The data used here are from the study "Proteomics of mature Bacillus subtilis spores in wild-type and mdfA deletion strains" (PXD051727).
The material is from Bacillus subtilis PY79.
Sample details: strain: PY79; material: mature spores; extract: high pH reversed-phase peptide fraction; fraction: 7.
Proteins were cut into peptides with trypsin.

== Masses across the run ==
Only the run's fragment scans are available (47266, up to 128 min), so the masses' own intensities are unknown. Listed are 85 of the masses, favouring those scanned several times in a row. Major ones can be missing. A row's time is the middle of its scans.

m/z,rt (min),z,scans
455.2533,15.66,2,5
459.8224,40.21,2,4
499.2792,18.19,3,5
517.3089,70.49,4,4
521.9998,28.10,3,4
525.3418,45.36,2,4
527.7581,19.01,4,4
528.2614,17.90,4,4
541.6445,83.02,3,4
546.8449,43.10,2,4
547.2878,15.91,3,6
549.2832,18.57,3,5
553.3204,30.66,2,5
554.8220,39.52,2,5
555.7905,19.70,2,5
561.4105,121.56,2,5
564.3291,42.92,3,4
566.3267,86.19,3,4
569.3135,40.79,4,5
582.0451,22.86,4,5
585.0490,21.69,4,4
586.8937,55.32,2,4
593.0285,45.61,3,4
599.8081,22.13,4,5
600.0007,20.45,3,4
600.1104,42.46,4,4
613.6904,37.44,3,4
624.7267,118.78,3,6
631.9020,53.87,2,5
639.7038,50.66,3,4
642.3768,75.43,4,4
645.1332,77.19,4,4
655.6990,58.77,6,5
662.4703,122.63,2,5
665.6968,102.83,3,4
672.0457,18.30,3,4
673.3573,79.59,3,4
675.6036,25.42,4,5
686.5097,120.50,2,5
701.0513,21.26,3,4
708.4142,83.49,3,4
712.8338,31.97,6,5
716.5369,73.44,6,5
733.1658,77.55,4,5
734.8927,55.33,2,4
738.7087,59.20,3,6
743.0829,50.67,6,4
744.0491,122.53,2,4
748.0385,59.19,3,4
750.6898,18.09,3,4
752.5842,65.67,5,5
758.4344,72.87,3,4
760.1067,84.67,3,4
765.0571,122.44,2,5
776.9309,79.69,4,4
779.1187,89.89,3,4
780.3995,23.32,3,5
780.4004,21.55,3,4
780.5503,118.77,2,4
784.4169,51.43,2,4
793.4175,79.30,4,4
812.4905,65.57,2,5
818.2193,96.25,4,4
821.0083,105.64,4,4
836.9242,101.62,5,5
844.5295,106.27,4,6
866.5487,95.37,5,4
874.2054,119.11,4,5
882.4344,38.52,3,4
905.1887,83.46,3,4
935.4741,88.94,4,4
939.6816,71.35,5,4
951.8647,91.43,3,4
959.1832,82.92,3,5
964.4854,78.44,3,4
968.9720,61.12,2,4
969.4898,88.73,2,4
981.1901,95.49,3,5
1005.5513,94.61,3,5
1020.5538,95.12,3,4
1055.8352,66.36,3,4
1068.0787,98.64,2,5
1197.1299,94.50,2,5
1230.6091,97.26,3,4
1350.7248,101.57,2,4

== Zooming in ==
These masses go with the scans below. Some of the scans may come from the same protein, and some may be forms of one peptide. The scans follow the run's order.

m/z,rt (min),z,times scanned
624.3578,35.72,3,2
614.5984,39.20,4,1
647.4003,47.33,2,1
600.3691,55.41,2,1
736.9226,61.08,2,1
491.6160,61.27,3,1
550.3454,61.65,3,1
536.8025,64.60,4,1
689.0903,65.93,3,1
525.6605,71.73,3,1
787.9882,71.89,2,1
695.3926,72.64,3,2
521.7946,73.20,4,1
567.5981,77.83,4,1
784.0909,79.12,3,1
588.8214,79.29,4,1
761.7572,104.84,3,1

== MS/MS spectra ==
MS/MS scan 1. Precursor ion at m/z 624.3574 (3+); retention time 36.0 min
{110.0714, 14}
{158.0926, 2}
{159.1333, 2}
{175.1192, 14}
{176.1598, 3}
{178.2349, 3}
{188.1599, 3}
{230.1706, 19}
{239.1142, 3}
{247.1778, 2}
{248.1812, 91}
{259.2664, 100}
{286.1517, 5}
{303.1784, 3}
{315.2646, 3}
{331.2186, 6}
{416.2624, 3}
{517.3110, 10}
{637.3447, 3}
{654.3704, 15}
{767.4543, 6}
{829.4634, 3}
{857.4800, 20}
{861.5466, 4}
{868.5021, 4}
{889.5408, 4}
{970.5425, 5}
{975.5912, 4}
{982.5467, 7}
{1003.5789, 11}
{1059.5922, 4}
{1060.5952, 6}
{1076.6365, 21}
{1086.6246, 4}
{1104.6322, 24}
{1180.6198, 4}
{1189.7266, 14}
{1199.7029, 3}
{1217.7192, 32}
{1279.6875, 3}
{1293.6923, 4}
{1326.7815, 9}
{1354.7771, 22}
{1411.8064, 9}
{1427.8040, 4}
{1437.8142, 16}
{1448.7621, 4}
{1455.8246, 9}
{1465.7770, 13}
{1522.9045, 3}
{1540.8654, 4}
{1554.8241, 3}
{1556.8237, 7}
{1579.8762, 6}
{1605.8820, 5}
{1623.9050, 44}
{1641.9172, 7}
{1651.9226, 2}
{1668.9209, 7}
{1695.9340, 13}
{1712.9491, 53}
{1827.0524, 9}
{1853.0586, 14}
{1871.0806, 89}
Peak assignments: nothing assigned
Peptide: unassigned

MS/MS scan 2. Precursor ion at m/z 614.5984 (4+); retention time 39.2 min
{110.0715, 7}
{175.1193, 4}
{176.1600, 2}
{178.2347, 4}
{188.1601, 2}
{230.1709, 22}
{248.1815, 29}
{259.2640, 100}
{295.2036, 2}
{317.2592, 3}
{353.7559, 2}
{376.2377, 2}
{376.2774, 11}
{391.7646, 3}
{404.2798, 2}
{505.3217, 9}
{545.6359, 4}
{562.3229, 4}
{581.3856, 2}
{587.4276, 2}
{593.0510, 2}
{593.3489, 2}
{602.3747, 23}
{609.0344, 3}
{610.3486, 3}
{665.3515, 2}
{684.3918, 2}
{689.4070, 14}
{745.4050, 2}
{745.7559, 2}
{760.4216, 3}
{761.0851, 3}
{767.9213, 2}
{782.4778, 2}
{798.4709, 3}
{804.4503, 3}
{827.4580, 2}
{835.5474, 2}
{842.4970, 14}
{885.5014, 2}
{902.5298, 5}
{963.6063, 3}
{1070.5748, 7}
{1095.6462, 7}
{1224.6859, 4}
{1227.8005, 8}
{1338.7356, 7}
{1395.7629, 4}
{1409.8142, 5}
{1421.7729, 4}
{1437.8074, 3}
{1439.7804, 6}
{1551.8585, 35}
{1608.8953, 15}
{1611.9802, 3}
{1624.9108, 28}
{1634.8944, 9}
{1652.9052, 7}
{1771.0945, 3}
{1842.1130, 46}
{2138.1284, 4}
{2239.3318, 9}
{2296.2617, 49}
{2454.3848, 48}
Peak assignments: nothing assigned
Peptide: none found

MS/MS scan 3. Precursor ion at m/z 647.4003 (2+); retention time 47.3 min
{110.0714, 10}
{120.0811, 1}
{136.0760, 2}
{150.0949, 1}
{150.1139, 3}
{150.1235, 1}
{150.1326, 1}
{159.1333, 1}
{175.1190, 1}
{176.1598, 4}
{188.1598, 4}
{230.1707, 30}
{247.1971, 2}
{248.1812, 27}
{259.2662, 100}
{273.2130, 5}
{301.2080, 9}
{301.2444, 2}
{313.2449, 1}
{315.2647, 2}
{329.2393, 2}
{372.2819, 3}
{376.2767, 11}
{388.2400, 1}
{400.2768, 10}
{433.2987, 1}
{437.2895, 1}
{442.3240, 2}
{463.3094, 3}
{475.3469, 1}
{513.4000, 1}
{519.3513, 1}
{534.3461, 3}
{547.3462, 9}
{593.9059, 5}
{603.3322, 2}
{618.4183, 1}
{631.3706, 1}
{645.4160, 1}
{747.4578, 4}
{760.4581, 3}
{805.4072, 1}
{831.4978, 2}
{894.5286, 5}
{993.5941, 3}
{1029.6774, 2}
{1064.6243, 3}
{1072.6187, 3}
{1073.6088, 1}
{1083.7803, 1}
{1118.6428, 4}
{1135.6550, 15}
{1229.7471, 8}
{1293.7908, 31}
Peak assignments: 1293.79 = precursor, 230.17 = tag ion, 376.28 = y1, 400.28 = b2, 547.35 = b3, 301.21 = b1, 273.21 = a1, 894.53 = y6, 747.46 = y5, 760.46 = b5, 993.59 = y7, 463.31 = y2, 372.28 = a2, 534.35 = y3, 831.50 = b6, 120.08 = F immonium, 519.35 = a3
Peptide: (+229.16)-AVFVNASK(+229.16), almost certain, 99%

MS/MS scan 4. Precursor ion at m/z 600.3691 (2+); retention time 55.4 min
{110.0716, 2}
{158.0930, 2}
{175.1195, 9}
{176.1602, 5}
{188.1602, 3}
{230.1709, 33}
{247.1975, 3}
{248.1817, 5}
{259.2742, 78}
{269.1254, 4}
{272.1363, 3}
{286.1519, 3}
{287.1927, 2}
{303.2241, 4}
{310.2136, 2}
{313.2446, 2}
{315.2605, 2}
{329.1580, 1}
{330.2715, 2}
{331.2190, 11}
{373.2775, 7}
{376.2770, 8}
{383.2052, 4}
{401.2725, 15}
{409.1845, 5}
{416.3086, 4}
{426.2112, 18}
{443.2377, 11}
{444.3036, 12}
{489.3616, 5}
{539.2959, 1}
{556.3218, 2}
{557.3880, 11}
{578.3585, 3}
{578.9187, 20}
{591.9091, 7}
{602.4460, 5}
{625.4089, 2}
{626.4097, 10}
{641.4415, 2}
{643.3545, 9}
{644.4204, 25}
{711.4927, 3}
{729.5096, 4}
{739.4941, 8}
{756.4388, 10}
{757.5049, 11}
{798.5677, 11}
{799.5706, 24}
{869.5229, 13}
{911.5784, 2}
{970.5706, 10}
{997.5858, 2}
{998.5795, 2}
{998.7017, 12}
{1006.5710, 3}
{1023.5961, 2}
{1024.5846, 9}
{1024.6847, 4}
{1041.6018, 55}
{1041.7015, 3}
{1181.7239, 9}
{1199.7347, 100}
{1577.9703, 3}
Peak assignments: 1199.73 = precursor, 230.17 = tag ion, 644.42 = b4, 426.21 = y4-NH3, 869.52 = y8, 444.30 = b2, 331.22 = b1, 443.24 = y4, 757.50 = b5, 557.39 = b3, 756.44 = y7, 626.41 = b4-H2O, 643.35 = y6, 175.12 = y1, 739.49 = b5-H2O, 303.22 = a1, 729.51 = a5, 269.13 = internal PGN, 416.31 = a2, 272.14 = y2-NH3, 556.32 = y5, 158.09 = y1-NH3, 911.58 = b7, 329.16 = y3-NH3, 539.30 = y5-NH3
Peptide: (+229.16)-TIISLPGNR, almost certain, 99%

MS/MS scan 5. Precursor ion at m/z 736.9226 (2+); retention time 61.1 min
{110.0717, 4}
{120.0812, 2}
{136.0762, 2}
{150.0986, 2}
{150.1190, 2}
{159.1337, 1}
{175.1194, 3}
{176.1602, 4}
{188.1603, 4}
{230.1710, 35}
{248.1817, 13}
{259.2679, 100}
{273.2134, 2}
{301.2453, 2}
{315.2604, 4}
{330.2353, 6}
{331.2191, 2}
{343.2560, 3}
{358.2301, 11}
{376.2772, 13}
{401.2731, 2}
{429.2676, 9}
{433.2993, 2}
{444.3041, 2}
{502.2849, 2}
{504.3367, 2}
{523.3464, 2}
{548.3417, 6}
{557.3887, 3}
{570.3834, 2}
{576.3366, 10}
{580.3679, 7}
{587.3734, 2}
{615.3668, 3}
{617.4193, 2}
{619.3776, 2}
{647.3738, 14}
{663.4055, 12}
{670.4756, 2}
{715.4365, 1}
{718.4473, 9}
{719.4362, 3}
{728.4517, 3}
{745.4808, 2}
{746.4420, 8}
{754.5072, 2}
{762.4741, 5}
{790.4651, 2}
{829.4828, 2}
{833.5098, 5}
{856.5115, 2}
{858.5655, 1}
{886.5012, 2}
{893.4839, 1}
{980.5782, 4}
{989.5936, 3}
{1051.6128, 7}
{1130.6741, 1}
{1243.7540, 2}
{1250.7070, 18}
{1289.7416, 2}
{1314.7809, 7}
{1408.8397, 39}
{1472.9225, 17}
Peak assignments: 230.17 = tag ion, 647.37 = b4, 376.28 = y1, 663.41 = y4-CH4SO, 358.23 = b1, 576.34 = b3, 429.27 = b2, 718.45 = a5, 746.44 = b5, 580.37 = y3, 1051.61 = y8-CH4SO, 548.34 = a3, 330.24 = a1, 833.51 = y6-CH4SO, 762.47 = y5-CH4SO, 980.58 = y7-CH4SO, 829.48 = b6-CH4SO, 619.38 = a4, 401.27 = a2, 523.35 = y2, 120.08 = F immonium, 886.50 = b7-CH4SO, 893.48 = b6
Peptide: (+229.16)-QAFAVM(+15.99)GFK(+229.16), almost certain, 99%

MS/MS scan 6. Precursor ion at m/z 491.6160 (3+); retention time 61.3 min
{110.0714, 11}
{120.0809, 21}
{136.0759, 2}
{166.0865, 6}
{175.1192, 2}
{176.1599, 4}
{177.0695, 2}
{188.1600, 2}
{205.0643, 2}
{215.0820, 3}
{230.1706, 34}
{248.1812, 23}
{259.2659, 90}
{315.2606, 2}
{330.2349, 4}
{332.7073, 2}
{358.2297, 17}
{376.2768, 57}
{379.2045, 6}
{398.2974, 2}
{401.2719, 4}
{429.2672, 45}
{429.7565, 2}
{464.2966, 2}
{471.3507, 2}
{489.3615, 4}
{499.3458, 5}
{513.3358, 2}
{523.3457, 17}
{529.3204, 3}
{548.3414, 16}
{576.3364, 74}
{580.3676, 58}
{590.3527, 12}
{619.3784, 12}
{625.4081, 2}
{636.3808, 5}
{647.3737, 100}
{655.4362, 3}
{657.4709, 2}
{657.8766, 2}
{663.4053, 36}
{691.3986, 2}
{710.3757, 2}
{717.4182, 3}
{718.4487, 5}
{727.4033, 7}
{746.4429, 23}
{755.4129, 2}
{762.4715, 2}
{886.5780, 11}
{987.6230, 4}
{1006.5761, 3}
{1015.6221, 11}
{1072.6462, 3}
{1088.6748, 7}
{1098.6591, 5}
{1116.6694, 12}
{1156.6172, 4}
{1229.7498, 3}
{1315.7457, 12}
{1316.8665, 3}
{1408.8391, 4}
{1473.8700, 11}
Same neutral mass as scan 5, at another charge and at about the same time. Shared peaks include scan 5's b1, b2, b3, b4, b5, y1, y2 and y3.
Peak assignments: 647.37 = b4, 576.34 = b3, 580.37 = y3, 376.28 = y1, 429.27 = b2, 663.41 = y4-CH4SO, 230.17 = tag ion, 746.44 = b5, 120.08 = F immonium, 523.35 = y2, 358.23 = b1, 548.34 = a3, 619.38 = a4, 727.40 = y4, 718.45 = a5, 401.27 = a2, 330.23 = a1, 177.07 = internal M(+15.99)G-CO, 762.47 = y5-CH4SO, 205.06 = internal M(+15.99)G, 710.38 = y4-NH3
Peptide: (+229.16)-QAFAVM(+15.99)GFK(+229.16), almost certain, 99%

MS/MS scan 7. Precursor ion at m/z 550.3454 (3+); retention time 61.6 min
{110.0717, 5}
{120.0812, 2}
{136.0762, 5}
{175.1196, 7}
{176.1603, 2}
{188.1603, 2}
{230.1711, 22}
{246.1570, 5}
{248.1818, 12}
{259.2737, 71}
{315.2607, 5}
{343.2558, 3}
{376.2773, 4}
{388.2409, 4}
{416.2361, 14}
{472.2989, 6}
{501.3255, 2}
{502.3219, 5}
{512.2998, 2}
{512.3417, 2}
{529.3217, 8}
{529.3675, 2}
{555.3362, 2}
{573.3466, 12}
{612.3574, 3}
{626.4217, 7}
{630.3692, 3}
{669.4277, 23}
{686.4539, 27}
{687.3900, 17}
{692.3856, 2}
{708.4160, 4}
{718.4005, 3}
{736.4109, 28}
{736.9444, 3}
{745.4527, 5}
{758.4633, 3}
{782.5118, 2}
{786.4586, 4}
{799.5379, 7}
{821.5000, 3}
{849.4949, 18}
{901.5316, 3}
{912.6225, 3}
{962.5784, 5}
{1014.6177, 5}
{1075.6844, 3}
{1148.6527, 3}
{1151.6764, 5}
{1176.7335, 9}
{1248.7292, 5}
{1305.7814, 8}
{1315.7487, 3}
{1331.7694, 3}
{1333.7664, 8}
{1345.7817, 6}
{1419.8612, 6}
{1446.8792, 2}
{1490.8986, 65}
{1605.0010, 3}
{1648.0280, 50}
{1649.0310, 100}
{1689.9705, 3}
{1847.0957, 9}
Peak assignments: 1649.03 = precursor isotope, 1648.03 = precursor, 736.41 = b4, 686.45 = y4, 669.43 = y4-NH3, 230.17 = tag ion, 849.49 = b5, 573.35 = b3, 1176.73 = y8, 1305.78 = y9, 799.54 = y5, 175.12 = y1, 472.30 = b2, 136.08 = Y immonium, 962.58 = b6, 315.26 = a1, 708.42 = a4, 912.62 = y6, 343.26 = b1, 718.40 = b4-H2O, 821.50 = a5, 1075.68 = y7, 782.51 = y5-NH3, 512.34 = internal PGK(+229.16), 555.34 = b3-H2O
Peptide: (+229.16)-LETYIIPGK(+229.16)R with an M+1 precursor, almost certain, 99%

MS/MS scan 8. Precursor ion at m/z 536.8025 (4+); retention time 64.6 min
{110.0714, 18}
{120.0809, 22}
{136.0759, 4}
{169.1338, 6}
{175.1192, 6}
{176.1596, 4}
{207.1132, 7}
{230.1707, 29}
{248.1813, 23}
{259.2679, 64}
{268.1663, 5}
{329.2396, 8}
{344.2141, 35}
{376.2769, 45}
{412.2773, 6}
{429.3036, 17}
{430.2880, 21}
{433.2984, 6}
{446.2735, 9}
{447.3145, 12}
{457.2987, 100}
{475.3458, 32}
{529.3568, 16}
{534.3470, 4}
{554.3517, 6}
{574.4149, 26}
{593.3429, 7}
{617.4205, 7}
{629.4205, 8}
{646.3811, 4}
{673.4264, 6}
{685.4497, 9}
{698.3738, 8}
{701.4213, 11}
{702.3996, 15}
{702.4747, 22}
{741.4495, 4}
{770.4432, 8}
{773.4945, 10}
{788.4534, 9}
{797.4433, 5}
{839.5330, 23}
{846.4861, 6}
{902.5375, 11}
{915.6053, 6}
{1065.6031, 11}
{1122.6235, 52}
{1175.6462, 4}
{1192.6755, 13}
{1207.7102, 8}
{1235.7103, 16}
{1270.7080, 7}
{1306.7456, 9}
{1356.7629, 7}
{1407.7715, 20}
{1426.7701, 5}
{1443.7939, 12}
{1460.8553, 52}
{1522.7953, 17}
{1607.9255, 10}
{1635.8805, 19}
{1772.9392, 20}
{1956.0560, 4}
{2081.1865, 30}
Peak assignments: 457.30 = b2, 376.28 = y1, 344.21 = b1, 475.35 = y2, 230.17 = tag ion, 574.41 = y3, 839.53 = y5, 702.47 = y4, 120.08 = F immonium, 110.07 = H immonium, 429.30 = a2, 1192.68 = y8-NH3, 1443.79 = y10, 701.42 = b4, 788.45 = b5, 685.45 = y4-NH3, 770.44 = b5-H2O, 1356.76 = y9, 673.43 = a4, 554.35 = b3, 1426.77 = y10-NH3
Peptide: (+229.16)-NLPFSFQNQHQVVK(+229.16), highly likely, 90%

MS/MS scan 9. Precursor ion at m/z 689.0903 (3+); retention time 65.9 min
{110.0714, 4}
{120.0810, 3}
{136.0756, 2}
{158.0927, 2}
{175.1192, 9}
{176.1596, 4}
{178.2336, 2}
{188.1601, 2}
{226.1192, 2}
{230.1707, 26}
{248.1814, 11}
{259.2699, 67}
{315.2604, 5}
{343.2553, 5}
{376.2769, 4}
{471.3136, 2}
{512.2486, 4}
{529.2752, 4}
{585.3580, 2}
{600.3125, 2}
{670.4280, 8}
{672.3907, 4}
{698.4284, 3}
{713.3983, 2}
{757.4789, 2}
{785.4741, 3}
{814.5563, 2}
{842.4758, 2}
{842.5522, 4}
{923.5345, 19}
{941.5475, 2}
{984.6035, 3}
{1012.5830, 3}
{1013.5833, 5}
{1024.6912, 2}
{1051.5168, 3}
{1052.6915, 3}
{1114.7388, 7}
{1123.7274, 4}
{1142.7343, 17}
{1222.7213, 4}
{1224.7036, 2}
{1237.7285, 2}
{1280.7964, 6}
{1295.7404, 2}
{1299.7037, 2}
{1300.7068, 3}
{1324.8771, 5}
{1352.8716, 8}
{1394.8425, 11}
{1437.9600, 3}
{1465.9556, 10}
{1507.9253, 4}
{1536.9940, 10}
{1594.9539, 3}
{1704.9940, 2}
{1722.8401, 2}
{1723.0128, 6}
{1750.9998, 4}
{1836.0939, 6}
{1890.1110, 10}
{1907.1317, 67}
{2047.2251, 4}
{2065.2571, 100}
Peak assignments: 2065.26 = precursor, 230.17 = tag ion, 923.53 = y8, 1142.73 = b6, 1465.96 = b9, 1536.99 = b10, 175.12 = y1, 1352.87 = b8, 1114.74 = a6, 1723.01 = y13, 1280.80 = y9, 343.26 = b1, 315.26 = a1, 1324.88 = a8, 672.39 = b4, 529.28 = y4, 512.25 = y4-NH3, 785.47 = b5, 1594.95 = y12, 1437.96 = a9, 713.40 = y6, 600.31 = y5, 471.31 = b2, 585.36 = b3, 757.48 = a5, 1704.99 = y13-H2O, 158.09 = y1-NH3
Peptide: (+229.16)-IQNSIK(+229.16)PLLAPQER, almost certain, 99%
Looks chimeric with: (+229.16)-TGPK(+229.16)PIAVGDLPVSVR [z=3] - 670.43 = y6, 842.48 = y8, 842.55 = b4, 941.55 = y9, 1012.58 = y10, 1052.69 = b6, 1123.73 = b7, 1222.72 = y12, 1394.84 = b10, 1507.93 = b11

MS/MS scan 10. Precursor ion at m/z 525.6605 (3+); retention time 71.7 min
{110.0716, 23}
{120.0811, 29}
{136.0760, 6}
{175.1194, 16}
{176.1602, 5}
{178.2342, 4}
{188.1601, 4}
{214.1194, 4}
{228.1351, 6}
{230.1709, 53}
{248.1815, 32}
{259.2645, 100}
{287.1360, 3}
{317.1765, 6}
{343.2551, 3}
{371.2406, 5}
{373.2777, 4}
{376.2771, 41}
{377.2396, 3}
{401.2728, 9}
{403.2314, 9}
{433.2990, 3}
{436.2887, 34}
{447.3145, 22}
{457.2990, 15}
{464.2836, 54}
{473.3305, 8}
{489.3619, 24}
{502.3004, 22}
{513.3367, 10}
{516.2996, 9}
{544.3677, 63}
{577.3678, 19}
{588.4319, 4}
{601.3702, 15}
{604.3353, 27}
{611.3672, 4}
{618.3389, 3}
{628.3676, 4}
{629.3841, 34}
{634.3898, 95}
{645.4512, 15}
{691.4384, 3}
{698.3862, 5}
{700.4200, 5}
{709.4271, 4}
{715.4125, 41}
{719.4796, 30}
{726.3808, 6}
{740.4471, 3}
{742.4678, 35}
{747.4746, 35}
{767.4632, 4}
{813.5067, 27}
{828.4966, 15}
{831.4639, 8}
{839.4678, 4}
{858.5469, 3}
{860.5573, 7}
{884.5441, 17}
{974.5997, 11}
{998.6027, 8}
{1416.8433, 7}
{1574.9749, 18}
Peak assignments: 230.17 = tag ion, 376.28 = y1, 604.34 = b3, 489.36 = y2, 1574.97 = precursor, 645.45 = y4, 457.30 = b2, 831.46 = b5, 767.46 = b5-CH4SO, 588.43 = y3, 343.26 = b1
Peptide: (+229.16)-LNM(+15.99)LNVGVIK(+229.16), highly likely, 90%

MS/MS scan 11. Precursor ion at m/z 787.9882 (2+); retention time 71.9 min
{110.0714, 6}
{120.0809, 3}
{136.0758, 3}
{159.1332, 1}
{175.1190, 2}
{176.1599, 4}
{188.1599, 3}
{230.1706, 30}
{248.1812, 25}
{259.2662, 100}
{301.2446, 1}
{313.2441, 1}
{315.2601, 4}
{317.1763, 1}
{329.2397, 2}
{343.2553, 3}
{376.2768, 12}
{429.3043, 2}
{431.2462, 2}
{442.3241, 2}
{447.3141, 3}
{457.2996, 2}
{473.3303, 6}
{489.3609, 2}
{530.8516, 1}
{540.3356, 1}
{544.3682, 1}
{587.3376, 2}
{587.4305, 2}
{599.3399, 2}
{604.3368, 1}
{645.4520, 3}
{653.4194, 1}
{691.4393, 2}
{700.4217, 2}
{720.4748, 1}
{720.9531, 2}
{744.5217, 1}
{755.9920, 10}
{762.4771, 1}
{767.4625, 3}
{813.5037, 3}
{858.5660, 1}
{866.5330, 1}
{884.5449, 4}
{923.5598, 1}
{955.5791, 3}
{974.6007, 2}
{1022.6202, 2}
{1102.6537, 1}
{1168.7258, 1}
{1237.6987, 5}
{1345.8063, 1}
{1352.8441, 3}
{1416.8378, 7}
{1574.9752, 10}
Same neutral mass as scan 10, in a different charge state and at about the same time. The peaks in common include that scan's b1, b2, b3, y1, y2 and y4.
Peak assignments: 230.17 = tag ion, 376.28 = y1, 755.99 = precursor-CH4SO++, 1574.98 = precursor, 315.26 = a1, 645.45 = y4, 767.46 = b5-CH4SO, 343.26 = b1, 457.30 = b2, 489.36 = y2, 429.30 = a2, 1022.62 = b8-CH4SO, 923.56 = b7-CH4SO, 858.57 = y6, 540.34 = b3-CH4SO, 653.42 = b4-CH4SO, 866.53 = b6-CH4SO, 1168.73 = y9-CH4SO, 744.52 = y5, 604.34 = b3
Peptide: (+229.16)-LNM(+15.99)LNVGVIK(+229.16), highly likely, 90%

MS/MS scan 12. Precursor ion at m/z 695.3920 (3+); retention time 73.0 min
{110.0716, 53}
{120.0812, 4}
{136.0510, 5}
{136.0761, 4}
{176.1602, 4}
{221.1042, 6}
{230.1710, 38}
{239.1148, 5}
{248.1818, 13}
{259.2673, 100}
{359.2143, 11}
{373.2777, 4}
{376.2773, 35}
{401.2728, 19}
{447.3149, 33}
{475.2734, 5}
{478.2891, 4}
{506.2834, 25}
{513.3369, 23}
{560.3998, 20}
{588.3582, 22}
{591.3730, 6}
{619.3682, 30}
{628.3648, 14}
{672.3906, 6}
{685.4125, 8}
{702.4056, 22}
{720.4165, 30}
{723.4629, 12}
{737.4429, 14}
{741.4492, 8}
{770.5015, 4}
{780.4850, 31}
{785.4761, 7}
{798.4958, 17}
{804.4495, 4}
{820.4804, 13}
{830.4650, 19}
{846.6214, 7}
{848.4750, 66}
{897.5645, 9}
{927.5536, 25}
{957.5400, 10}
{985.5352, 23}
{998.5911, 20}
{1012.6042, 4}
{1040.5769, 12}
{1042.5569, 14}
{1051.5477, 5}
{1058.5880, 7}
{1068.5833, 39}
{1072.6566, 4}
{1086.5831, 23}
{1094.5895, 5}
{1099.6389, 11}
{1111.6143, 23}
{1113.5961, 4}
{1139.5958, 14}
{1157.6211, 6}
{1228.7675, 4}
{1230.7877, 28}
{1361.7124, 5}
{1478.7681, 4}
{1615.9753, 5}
Peak assignments: 848.48 = b5, 110.07 = H immonium, 230.17 = tag ion, 376.28 = y1, 447.31 = y2, 780.49 = y5, 720.42 = b4, 619.37 = b3, 506.28 = b2, 927.55 = y6, 1086.58 = b7, 985.54 = b6, 702.41 = b4-H2O, 560.40 = y3, 998.59 = y7, 830.47 = b5-H2O, 820.48 = a5, 723.46 = y4, 359.21 = b1, 1099.64 = y8, 957.54 = a6, 1058.59 = a7, 221.10 = internal HT-H2O, 1157.62 = b8, 591.37 = a3, 1361.71 = b10, 239.11 = internal HT, 136.08 = Y immonium, 120.08 = F immonium, 478.29 = a2
Peptide: (+229.16)-EFITQHTAFGYLAK(+229.16), almost certain, 99%

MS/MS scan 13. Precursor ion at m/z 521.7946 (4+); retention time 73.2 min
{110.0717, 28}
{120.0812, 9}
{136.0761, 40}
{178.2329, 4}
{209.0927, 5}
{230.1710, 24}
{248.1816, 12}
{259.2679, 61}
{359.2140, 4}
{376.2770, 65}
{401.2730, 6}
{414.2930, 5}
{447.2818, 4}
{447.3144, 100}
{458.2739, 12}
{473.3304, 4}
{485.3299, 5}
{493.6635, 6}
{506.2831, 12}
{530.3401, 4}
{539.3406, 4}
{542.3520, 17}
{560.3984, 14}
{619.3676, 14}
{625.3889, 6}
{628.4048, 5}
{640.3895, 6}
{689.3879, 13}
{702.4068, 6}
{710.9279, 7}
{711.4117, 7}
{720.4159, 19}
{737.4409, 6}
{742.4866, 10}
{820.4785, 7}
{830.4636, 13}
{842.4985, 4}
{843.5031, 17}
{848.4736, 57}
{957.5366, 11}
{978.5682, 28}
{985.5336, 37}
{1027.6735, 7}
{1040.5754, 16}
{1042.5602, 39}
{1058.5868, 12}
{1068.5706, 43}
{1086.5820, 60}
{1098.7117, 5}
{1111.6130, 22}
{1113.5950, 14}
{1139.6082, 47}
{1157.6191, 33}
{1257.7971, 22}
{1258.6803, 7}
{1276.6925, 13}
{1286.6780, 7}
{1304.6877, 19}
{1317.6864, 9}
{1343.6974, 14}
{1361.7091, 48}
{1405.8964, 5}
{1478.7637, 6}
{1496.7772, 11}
The same neutral mass as scan 12, in a different charge state and at about the same time. The peaks in common include that scan's b5, b6, b7, b8, b10, y1, y2 and y3.
Peak assignments: 447.31 = y2, 376.28 = y1, 1086.58 = b7, 848.47 = b5, 1361.71 = b10, 1139.61 = b8-H2O, 1068.57 = b7-H2O, 136.08 = Y immonium, 985.53 = b6, 1157.62 = b8, 110.07 = H immonium, 230.17 = tag ion, 720.42 = b4, 1304.69 = b9, 619.37 = b3, 1343.70 = b10-H2O, 560.40 = y3, 830.46 = b5-H2O, 1276.69 = a9, 506.28 = b2, 1058.59 = a7, 957.54 = a6, 120.08 = F immonium, 820.48 = a5, 1286.68 = b9-H2O, 702.41 = b4-H2O, 359.21 = b1
Peptide: (+229.16)-EFITQHTAFGYLAK(+229.16), almost certain, 99%

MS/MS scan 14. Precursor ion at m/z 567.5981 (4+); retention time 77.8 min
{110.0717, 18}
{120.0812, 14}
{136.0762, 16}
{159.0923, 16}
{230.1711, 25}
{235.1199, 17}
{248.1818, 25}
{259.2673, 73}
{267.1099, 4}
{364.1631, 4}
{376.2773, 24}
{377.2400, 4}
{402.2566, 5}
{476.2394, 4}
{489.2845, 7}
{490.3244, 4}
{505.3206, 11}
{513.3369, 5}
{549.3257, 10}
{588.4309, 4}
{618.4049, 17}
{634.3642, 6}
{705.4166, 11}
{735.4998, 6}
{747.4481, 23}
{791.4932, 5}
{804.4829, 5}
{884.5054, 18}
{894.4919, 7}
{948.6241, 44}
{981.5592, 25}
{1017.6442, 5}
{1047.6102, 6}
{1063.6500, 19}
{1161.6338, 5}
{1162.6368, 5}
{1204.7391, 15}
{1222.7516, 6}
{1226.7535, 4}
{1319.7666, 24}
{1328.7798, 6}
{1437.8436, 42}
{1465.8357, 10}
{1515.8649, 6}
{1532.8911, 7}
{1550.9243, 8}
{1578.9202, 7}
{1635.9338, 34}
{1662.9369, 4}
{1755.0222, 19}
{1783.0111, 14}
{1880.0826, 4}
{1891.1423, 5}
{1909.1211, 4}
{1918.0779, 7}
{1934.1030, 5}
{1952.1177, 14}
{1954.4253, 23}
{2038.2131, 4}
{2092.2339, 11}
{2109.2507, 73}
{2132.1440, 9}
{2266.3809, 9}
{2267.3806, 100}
Peak assignments: 2267.38 = precursor, 948.62 = y6, 230.17 = tag ion, 376.28 = y1, 1319.77 = b7, 1063.65 = y7, 1204.74 = b6, 120.08 = F immonium, 1532.89 = b9, 1515.86 = b9-NH3, 735.50 = y4, 1891.14 = y12, 1662.94 = b10-NH3, 490.32 = b2, 588.43 = y3, 377.24 = b1
Peptide: (+229.16)-FLIEK(+229.16)DN(+0.98)GRFVIK(+229.16), almost certain, 99%

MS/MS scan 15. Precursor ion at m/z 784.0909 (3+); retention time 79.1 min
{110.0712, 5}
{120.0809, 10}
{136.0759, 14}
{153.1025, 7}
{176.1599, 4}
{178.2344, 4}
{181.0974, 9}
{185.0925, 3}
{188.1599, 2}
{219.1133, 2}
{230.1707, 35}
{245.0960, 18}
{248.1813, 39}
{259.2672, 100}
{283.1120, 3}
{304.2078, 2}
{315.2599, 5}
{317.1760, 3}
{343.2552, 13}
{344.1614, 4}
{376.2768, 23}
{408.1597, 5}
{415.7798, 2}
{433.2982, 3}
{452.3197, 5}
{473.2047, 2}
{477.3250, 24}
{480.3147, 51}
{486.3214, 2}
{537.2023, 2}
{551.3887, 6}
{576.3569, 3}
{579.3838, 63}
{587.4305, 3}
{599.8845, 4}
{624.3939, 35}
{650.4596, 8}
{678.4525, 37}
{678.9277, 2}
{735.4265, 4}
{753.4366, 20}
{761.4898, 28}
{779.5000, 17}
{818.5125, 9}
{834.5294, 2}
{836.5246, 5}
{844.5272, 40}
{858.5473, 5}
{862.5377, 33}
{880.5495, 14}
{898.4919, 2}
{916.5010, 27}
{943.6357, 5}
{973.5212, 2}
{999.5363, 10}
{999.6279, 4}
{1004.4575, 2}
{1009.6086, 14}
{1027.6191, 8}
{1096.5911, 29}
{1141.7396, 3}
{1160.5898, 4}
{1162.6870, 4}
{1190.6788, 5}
Peak assignments: 579.38 = b3, 480.31 = b2, 678.45 = b4, 230.17 = tag ion, 624.39 = y3, 862.54 = b6-H2O, 1096.59 = y7-CH4SO, 761.49 = b5-H2O, 916.50 = y5, 477.33 = y2, 376.28 = y1, 753.44 = y4, 245.10 = internal PM(+15.99), 779.50 = b5, 136.08 = Y immonium, 1009.61 = b7-H2O, 880.55 = b6, 343.26 = b1, 120.08 = F immonium, 999.54 = y6-CH4SO, 650.46 = a4, 1027.62 = b7, 551.39 = a3, 315.26 = a1, 452.32 = a2, 1190.68 = b8, 110.07 = H immonium, 408.16 = internal YPM(+15.99), 999.63 = a7, 735.43 = y4-H2O, 1162.69 = a8, 1160.59 = y7, 537.20 = internal PM(+15.99)YE, 898.49 = y5-H2O
Peptide: (+229.16)-LHVVTTFYPM(+15.99)YEFTK(+229.16), almost certain, 99%

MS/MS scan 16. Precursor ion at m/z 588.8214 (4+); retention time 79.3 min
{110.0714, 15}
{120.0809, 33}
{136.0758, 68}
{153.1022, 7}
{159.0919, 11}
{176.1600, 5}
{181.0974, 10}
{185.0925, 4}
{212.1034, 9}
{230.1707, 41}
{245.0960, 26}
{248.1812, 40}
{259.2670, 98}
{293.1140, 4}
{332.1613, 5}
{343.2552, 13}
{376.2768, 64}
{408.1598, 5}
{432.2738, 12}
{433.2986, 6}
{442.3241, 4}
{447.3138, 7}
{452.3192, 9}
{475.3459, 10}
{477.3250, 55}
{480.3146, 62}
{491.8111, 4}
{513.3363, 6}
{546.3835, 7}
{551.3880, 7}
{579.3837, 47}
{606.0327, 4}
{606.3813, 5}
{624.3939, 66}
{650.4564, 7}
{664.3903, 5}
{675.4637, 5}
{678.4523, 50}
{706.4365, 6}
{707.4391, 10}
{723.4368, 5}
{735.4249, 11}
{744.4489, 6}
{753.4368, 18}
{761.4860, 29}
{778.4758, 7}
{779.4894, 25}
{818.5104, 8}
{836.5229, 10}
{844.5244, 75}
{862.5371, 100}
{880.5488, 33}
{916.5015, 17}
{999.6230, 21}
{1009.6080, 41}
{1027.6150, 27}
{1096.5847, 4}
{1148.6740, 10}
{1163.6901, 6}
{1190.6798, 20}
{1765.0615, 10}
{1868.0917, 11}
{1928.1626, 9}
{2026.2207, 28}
Peak assignments: 862.54 = b6-H2O, 136.08 = Y immonium, 624.39 = y3, 376.28 = y1, 480.31 = b2, 477.33 = y2, 678.45 = b4, 579.38 = b3, 230.17 = tag ion, 1009.61 = b7-H2O, 120.08 = F immonium, 880.55 = b6, 761.49 = b5-H2O, 1027.62 = b7, 245.10 = internal PM(+15.99), 999.62 = a7, 1190.68 = b8, 753.44 = y4, 916.50 = y5, 110.07 = H immonium, 343.26 = b1, 735.42 = y4-H2O, 452.32 = a2, 650.46 = a4, 551.39 = a3, 408.16 = internal YPM(+15.99), 606.38 = y3-H2O, 1096.58 = y7-CH4SO, 293.11 = internal YE
Peptide: (+229.16)-LHVVTTFYPM(+15.99)YEFTK(+229.16) with an M+2 precursor, highly likely, 95%

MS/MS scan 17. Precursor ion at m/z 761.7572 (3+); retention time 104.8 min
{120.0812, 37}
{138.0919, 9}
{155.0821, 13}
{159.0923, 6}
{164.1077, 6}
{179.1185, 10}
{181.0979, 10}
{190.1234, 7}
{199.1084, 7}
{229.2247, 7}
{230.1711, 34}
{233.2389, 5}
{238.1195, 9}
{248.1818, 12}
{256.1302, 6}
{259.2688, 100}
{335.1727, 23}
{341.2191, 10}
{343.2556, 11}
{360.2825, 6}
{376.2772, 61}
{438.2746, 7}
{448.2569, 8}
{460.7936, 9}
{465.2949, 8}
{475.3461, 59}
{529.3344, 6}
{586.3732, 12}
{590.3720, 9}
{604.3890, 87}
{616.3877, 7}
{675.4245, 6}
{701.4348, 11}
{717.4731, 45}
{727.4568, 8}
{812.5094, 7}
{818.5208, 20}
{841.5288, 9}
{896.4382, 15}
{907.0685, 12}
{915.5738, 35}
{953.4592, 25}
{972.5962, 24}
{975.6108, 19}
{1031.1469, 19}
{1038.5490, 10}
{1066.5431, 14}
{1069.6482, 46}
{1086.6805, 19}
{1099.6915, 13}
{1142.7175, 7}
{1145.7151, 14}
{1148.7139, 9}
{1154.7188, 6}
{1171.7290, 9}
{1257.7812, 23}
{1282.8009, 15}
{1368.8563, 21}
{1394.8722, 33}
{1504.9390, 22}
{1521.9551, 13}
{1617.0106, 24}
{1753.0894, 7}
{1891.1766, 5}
Peak assignments: nothing assigned
Peptide: unidentified

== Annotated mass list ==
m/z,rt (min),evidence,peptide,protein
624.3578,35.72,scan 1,unknown,-
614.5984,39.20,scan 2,unknown,-
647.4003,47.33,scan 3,(+229.16)-AVFVNASK(+229.16),znuA
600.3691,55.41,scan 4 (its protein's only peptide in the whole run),(+229.16)-TIISLPGNR,ykgA (rests on one peptide)
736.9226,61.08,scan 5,(+229.16)-QAFAVM(+15.99)GFK(+229.16),bshC
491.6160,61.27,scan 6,(+229.16)-QAFAVM(+15.99)GFK(+229.16),bshC
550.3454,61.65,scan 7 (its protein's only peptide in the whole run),(+229.16)-LETYIIPGK(+229.16)R with an M+1 precursor,panD (rests on one peptide)
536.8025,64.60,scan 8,(+229.16)-NLPFSFQNQHQVVK(+229.16),bshC
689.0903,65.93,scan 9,(+229.16)-IQNSIK(+229.16)PLLAPQER,bshC
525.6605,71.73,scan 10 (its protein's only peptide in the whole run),(+229.16)-LNM(+15.99)LNVGVIK(+229.16),yfkK (rests on one peptide)
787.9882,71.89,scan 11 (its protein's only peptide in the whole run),(+229.16)-LNM(+15.99)LNVGVIK(+229.16),yfkK (rests on one peptide)
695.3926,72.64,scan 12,(+229.16)-EFITQHTAFGYLAK(+229.16),znuA
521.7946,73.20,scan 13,(+229.16)-EFITQHTAFGYLAK(+229.16),znuA
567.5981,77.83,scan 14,(+229.16)-FLIEK(+229.16)DN(+0.98)GRFVIK(+229.16),bshC
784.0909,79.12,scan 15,(+229.16)-LHVVTTFYPM(+15.99)YEFTK(+229.16),znuA
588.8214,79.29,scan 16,(+229.16)-LHVVTTFYPM(+15.99)YEFTK(+229.16) with an M+2 precursor,znuA
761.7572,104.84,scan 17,unknown,-

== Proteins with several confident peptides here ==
- Scans 3, 12, 13, 15 and 16: 3 peptides of High-affinity zinc uptake system protein ZnuA (znuA, O34966). These scans cover residues 37-51, 112-119 and 207-220 of its 319 residues.
- Scans 5, 6, 8, 9 and 14: 4 peptides of Putative cysteine ligase BshC (bshC, P55342). These scans cover residues 293-305, 362-370, 491-504 and 525-538 of its 539 residues.